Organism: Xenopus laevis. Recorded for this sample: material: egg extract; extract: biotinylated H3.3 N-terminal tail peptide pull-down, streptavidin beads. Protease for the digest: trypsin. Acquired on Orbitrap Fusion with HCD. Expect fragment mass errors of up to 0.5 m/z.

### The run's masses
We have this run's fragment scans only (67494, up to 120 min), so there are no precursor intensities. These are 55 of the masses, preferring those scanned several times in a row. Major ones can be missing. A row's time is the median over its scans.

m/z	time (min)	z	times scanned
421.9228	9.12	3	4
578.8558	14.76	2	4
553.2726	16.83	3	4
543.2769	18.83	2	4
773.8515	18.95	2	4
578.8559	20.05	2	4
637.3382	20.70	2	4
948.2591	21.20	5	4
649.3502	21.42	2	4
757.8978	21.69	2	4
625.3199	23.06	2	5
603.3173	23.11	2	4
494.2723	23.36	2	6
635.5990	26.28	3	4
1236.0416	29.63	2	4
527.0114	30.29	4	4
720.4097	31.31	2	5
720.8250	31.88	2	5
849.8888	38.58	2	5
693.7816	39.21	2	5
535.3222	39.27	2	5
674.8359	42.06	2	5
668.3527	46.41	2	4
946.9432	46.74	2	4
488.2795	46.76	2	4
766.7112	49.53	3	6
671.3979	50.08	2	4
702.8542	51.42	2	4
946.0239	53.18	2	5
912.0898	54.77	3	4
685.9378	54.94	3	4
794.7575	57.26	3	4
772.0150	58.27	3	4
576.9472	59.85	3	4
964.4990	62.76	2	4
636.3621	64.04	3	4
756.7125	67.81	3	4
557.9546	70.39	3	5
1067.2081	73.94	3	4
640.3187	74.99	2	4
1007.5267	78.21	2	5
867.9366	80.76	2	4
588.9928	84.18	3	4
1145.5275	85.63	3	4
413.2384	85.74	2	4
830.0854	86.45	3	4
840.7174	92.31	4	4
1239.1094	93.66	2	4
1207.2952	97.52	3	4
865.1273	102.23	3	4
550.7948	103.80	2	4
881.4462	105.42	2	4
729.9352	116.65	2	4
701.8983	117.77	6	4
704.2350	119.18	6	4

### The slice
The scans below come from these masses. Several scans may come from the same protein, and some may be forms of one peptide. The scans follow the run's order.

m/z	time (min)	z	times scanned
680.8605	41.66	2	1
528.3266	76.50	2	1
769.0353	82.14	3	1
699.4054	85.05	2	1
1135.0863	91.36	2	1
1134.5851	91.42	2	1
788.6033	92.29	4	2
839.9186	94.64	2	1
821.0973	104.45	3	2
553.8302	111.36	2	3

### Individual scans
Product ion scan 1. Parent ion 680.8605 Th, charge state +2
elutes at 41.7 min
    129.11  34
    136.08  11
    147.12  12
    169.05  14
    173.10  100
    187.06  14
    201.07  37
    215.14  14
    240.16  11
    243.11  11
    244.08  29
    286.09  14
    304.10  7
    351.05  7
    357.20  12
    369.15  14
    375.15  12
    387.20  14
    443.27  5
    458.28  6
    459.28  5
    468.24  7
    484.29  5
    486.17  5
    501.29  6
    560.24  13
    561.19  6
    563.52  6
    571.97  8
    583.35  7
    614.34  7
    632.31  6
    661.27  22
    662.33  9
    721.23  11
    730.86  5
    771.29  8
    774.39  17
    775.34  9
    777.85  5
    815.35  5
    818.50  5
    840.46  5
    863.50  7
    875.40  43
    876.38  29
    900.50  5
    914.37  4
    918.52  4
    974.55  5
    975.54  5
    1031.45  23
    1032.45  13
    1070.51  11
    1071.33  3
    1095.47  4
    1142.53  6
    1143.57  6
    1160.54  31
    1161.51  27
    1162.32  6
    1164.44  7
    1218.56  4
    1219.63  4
Best match: TVEGVTLTGQMPK (99%)
Protein: Adaptor related protein complex 3 subunit mu 2 S homeolog (ap3m2.S, Q5PPX3)
Ions assigned: 129.11 [y1-H2O], 147.12 [y1], 173.10 [a2], 201.07 [b2], 244.08 [y2], 357.20 [y3-H2O], 369.15 [b4-H2O], 375.15 [y3], 387.20 [b4], 458.28 [a5], 468.24 [b5-H2O], 560.24 [y5], 561.19 [y5 M+1], 571.97 [y11-H2O++], 661.27 [y6], 662.33 [y6 M+1], 774.39 [y7], 775.34 [y7 M+1], 840.46 [b9-H2O], 875.40 [y8], 876.38 [y8 M+1], 974.55 [y9], 1031.45 [y10], 1032.45 [y10 M+1], 1142.53 [y11-H2O], 1160.54 [y11], 1161.51 [y11 M+1]

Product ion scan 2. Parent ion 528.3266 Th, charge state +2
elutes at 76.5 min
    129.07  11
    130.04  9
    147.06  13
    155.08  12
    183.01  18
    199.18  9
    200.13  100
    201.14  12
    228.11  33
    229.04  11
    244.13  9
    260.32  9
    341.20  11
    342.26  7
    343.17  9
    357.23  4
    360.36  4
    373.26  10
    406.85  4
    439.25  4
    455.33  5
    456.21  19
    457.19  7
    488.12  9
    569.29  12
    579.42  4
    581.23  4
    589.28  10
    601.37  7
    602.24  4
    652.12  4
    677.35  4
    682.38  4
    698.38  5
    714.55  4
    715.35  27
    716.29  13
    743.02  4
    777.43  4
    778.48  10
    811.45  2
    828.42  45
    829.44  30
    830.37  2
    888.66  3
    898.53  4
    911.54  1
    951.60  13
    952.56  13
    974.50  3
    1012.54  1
Best match: NLLNLDIIK (99%)
Protein: Small-subunit processome Utp21 domain-containing protein (XELAEV_18008012mg, A0A974E2Z2)
Ions assigned: 129.07 [y1-H2O], 147.06 [y1], 200.13 [a2], 228.11 [b2], 260.32 [y2], 341.20 [b3], 373.26 [y3], 455.33 [b4], 488.12 [y4], 601.37 [y5], 698.38 [y6-NH3], 715.35 [y6], 716.29 [y6 M+1], 778.48 [b7-H2O], 811.45 [y7-NH3], 828.42 [y7], 829.44 [y7 M+1]

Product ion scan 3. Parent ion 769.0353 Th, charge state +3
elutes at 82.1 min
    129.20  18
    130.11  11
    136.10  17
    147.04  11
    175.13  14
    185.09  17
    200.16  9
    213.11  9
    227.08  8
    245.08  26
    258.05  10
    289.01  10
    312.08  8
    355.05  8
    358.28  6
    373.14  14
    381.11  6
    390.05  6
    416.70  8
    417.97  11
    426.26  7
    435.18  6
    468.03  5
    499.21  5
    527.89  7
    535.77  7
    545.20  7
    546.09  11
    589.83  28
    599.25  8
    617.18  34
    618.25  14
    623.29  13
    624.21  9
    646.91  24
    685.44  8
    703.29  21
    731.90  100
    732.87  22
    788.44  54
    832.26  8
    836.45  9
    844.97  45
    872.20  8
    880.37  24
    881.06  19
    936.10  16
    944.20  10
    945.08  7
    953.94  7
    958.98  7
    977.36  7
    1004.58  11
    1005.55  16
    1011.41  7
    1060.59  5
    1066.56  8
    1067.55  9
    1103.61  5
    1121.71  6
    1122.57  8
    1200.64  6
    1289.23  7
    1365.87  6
Best match: [Acetyl]-MDEQALLGLNPNASADYRER (99%)
Protein: Exportin-T (xpot.L, A0A8J1MLF5)
Ions assigned: 136.10 [immonium Y], 175.13 [y1], 289.01 [b2], 312.08 [y4++], 390.05 [a3], 417.97 [b3], 546.09 [b4], 589.83 [y10++], 599.25 [b5-H2O], 617.18 [b5], 618.25 [b5 M+1], 623.29 [y4], 646.91 [y11++], 703.29 [y12++], 731.90 [y13++], 788.44 [y14++], 844.97 [y15++], 880.37 [y16++], 1066.56 [y19++]

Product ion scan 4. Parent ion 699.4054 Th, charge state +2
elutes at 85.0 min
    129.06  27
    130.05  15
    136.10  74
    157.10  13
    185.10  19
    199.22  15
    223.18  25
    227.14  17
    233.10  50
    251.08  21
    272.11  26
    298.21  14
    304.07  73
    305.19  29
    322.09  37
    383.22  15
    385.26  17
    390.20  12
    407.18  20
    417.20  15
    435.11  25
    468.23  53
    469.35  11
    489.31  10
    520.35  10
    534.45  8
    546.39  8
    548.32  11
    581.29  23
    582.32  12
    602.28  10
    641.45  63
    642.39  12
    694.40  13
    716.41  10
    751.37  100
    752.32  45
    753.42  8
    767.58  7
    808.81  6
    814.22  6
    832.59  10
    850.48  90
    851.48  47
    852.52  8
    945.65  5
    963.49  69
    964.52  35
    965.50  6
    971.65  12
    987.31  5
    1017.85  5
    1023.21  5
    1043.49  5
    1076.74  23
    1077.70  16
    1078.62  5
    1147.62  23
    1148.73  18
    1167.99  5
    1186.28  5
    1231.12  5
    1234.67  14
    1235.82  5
Best match: YSALLVGIIYGTK (99%)
Protein: ATP synthase F(0) complex subunit e, mitochondrial (XELAEV_18009743mg, A0A974DU63)
Ions assigned: 129.06 [y1-H2O], 223.18 [a2], 233.10 [b2-H2O], 251.08 [b2], 304.07 [b3-H2O], 305.19 [y3], 322.09 [b3], 407.18 [a4], 417.20 [b4-H2O], 435.11 [b4], 468.23 [y4], 469.35 [y4 M+1], 520.35 [a5], 548.32 [b5], 581.29 [y5], 582.32 [y5 M+1], 694.40 [y6], 751.37 [y7], 752.32 [y7 M+1], 850.48 [y8], 851.48 [y8 M+1], 945.65 [y9-H2O], 963.49 [y9], 964.52 [y9 M+1], 1076.74 [y10], 1077.70 [y10 M+1], 1147.62 [y11], 1148.73 [y11 M+1], 1234.67 [y12], 1235.82 [y12 M+1]

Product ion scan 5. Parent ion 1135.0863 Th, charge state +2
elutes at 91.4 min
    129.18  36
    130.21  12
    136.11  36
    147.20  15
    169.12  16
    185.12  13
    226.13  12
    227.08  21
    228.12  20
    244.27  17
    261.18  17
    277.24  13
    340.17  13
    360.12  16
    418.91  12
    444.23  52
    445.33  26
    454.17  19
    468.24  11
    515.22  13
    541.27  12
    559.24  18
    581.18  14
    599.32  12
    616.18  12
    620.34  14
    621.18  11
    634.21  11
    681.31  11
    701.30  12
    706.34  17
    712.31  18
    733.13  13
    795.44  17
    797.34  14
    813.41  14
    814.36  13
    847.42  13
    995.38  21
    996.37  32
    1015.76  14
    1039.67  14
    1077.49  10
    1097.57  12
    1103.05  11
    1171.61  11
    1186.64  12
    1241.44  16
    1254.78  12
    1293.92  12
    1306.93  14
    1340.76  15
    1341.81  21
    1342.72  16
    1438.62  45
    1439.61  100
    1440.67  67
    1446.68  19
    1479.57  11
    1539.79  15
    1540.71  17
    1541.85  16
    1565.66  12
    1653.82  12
Best match: GVLNMTLTPSQGTYVFDPVTK with an M+1 precursor (99%)
Protein: Adaptor related protein complex 3 subunit mu 2 S homeolog (ap3m2.S, Q5PPX3)
Ions assigned: 129.18 [a2 or y1-H2O], 136.11 [immonium Y], 147.20 [y1], 444.23 [y4], 515.22 [b5], 541.27 [y5-H2O], 559.24 [y5], 599.32 [b6-NH3], 616.18 [b6], 701.30 [a7], 706.34 [y6], 712.31 [b7-NH3], 813.41 [b8-NH3], 1171.61 [a12], 1438.62 [y13], 1446.68 [b14-NH3], 1539.79 [y14], 1540.71 [y14 M+1]

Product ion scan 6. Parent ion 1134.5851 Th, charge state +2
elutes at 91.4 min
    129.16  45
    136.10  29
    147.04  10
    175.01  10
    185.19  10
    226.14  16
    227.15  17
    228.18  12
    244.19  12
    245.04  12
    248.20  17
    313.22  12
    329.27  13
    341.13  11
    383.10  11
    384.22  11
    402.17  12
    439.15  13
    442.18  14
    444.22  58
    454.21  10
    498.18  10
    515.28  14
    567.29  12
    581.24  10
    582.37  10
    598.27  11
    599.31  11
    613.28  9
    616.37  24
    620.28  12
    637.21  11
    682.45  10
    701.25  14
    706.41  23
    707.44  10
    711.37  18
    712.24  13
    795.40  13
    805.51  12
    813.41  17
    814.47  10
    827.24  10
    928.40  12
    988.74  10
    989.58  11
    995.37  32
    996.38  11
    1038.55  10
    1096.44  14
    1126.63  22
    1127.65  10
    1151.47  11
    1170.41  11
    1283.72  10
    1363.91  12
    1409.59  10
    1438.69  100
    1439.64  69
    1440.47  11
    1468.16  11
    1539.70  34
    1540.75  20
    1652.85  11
Best match: GVLNMTLTPSQGTYVFDPVTK (99%)
Protein: Adaptor related protein complex 3 subunit mu 2 S homeolog (ap3m2.S, Q5PPX3)
Ions assigned: 129.16 [a2], 136.10 [immonium Y], 147.04 [y1], 248.20 [y2], 329.27 [y3-H2O], 384.22 [b4], 444.22 [y4], 498.18 [b5-NH3], 515.28 [b5], 598.27 [b6-H2O], 599.31 [b6-NH3], 616.37 [b6], 706.41 [y6], 707.44 [y6 M+1], 711.37 [b7-H2O], 805.51 [y7], 813.41 [b8-NH3], 814.47 [b8-NH3 M+1], 827.24 [y15++], 1126.63 [y10], 1127.65 [y10 M+1], 1283.72 [b13-NH3], 1438.69 [y13], 1439.64 [y13 M+1], 1539.70 [y14], 1540.75 [y14 M+1], 1652.85 [y15]

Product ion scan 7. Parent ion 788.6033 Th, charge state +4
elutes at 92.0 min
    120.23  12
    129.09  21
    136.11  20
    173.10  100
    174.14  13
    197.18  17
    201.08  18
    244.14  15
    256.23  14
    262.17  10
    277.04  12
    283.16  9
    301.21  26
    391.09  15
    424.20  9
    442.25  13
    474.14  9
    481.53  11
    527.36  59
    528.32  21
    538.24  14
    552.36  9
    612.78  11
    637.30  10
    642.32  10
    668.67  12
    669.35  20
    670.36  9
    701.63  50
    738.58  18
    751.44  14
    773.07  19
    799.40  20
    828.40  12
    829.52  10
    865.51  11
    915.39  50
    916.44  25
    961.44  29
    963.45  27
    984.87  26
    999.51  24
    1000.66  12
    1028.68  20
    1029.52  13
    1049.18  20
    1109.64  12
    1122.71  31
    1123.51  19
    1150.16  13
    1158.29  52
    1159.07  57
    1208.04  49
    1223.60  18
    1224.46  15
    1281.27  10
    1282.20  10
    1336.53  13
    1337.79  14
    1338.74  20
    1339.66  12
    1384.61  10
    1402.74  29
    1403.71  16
Best match: unassigned

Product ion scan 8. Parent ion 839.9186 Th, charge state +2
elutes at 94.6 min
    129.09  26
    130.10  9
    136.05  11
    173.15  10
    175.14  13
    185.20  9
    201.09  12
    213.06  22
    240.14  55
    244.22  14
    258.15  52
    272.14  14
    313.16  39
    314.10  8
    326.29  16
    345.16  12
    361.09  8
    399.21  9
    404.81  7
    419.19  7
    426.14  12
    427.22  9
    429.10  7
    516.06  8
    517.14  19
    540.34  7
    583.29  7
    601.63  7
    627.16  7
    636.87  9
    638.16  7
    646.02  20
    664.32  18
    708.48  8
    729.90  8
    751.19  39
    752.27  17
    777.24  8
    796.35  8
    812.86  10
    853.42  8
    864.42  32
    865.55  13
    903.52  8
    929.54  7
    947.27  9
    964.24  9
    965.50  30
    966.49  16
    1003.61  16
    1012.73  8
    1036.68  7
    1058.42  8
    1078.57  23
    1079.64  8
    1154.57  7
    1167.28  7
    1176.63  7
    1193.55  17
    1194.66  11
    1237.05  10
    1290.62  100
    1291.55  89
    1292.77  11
Best match: LSGMPDLTLSFMNPR (99%)
Protein: Adaptor related protein complex 3 subunit mu 2 S homeolog (ap3m2.S, Q5PPX3)
Ions assigned: 173.15 [a2], 175.14 [y1], 201.09 [b2], 240.14 [b3-H2O], 258.15 [b3], 272.14 [y2], 361.09 [a4], 517.14 [y4], 583.29 [b6-H2O], 636.87 [y11-H2O++], 646.02 [y11++], 664.32 [y5], 751.19 [y6], 752.27 [y6 M+1], 864.42 [y7], 865.55 [y7 M+1], 965.50 [y8], 966.49 [y8 M+1], 1078.57 [y9], 1079.64 [y9 M+1], 1176.63 [y10-NH3], 1193.55 [y10], 1194.66 [y10 M+1], 1290.62 [y11], 1291.55 [y11 M+1]

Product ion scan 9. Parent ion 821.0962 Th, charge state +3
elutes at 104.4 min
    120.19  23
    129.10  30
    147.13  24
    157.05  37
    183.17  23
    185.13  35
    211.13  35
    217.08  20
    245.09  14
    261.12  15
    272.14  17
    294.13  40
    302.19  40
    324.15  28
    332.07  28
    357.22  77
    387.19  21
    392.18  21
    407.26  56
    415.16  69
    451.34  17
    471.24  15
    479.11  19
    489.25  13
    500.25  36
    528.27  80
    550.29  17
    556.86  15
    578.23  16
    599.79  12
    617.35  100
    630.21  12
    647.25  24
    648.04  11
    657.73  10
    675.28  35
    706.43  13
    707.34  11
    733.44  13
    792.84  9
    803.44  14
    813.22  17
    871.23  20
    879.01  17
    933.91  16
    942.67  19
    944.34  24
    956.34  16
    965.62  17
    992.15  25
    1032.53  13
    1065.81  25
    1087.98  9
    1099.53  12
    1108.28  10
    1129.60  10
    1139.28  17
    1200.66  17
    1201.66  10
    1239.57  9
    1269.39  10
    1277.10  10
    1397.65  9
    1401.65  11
Best match: SPFFVQLEEALTHQNYSIPLK (99%)
Protein: Small-subunit processome Utp21 domain-containing protein (XELAEV_18008012mg, A0A974E2Z2)
Ions assigned: 120.19 [immonium F], 129.10 [y1-H2O], 147.13 [y1], 157.05 [a2], 185.13 [b2], 332.07 [b3], 357.22 [y3], 479.11 [b4], 550.29 [y9++ or a5], 578.23 [b5], 657.73 [y11++], 706.43 [b6], 942.67 [y16++], 992.15 [y17++], 1065.81 [y18++], 1099.53 [y9], 1139.28 [y19++], 1200.66 [y10], 1201.66 [y10 M+1]

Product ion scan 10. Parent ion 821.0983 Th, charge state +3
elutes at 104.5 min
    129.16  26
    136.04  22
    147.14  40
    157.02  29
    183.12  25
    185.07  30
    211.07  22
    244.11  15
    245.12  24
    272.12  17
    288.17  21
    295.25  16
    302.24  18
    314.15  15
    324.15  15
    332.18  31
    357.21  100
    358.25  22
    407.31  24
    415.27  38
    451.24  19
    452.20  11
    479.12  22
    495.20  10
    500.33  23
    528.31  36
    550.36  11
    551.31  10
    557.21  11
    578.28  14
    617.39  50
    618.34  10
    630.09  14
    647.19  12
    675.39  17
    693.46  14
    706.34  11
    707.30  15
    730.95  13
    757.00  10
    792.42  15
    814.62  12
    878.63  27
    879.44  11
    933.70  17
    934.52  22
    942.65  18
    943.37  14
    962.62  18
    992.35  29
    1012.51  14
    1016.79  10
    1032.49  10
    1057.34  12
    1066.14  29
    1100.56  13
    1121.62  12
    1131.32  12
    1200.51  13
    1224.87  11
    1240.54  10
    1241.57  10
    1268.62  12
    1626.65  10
Same precursor as scan 9 and at about the same time. The peaks in common include that scan's b4, b5, b6, y1, y3, y10, y16++ and y17++.
Best match: SPFFVQLEEALTHQNYSIPLK (99%)
Protein: Small-subunit processome Utp21 domain-containing protein (XELAEV_18008012mg, A0A974E2Z2)
Ions assigned: 129.16 [y1-H2O], 136.04 [immonium Y], 147.14 [y1], 157.02 [a2], 185.07 [b2], 314.15 [b3-H2O], 332.18 [b3], 357.21 [y3], 358.25 [y3 M+1], 451.24 [a4], 479.12 [b4], 550.36 [y9++ or a5], 578.28 [b5], 706.34 [b6], 792.42 [y20+++], 814.62 [b14++], 878.63 [y15++], 942.65 [y16++], 962.62 [y8], 992.35 [y17++], 1200.51 [y10]

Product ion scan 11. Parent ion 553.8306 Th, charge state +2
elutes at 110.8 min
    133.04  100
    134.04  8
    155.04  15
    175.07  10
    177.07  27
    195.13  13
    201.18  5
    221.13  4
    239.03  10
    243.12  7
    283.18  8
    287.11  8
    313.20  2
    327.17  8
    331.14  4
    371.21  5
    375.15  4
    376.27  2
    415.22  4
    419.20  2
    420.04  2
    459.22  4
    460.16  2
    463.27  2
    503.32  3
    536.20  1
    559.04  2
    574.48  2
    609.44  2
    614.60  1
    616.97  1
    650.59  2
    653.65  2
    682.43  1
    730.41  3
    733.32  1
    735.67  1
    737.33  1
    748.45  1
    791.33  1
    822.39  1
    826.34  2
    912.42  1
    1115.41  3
Best match: HGVANLALRR (35%); or none of these (65%)
Protein: Ras-responsive element-binding protein 1 (rreb1.L, A0A1L8FXX4), if the peptide is right
Ions assigned: 175.07 [y1], 177.07 [b2-H2O], 195.13 [b2], 331.14 [y2]

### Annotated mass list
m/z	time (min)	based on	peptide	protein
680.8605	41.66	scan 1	TVEGVTLTGQMPK	ap3m2.S
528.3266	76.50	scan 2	NLLNLDIIK	Small-subunit processome Utp21 domain-containing protein (A0A974E2Z2)
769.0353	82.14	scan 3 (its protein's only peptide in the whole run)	[Acetyl]-MDEQALLGLNPNASADYRER	xpot.L (rests on one peptide)
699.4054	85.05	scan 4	YSALLVGIIYGTK	ATP synthase F(0) complex subunit e, mitochondrial (A0A974DU63)
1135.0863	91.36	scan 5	GVLNMTLTPSQGTYVFDPVTK with an M+1 precursor	ap3m2.S
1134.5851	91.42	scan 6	GVLNMTLTPSQGTYVFDPVTK	ap3m2.S
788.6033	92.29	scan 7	unknown	-
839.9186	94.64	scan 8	LSGMPDLTLSFMNPR	ap3m2.S
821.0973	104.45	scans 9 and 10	SPFFVQLEEALTHQNYSIPLK	Small-subunit processome Utp21 domain-containing protein (A0A974E2Z2)
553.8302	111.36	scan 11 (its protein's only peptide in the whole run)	HGVANLALRR (only a guess)	rreb1.L, if the peptide is right (rests on one peptide)

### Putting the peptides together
- Scans 1, 5, 6 and 8: 3 peptides of Adaptor related protein complex 3 subunit mu 2 S homeolog (ap3m2.S, Q5PPX3). These scans cover residues 212-226 and 304-337 of its 418 residues.
- Scans 2, 9 and 10: 2 peptides of Small-subunit processome Utp21 domain-containing protein (XELAEV_18008012mg, A0A974E2Z2). These scans cover residues 710-718 and 770-790 of its 896 residues.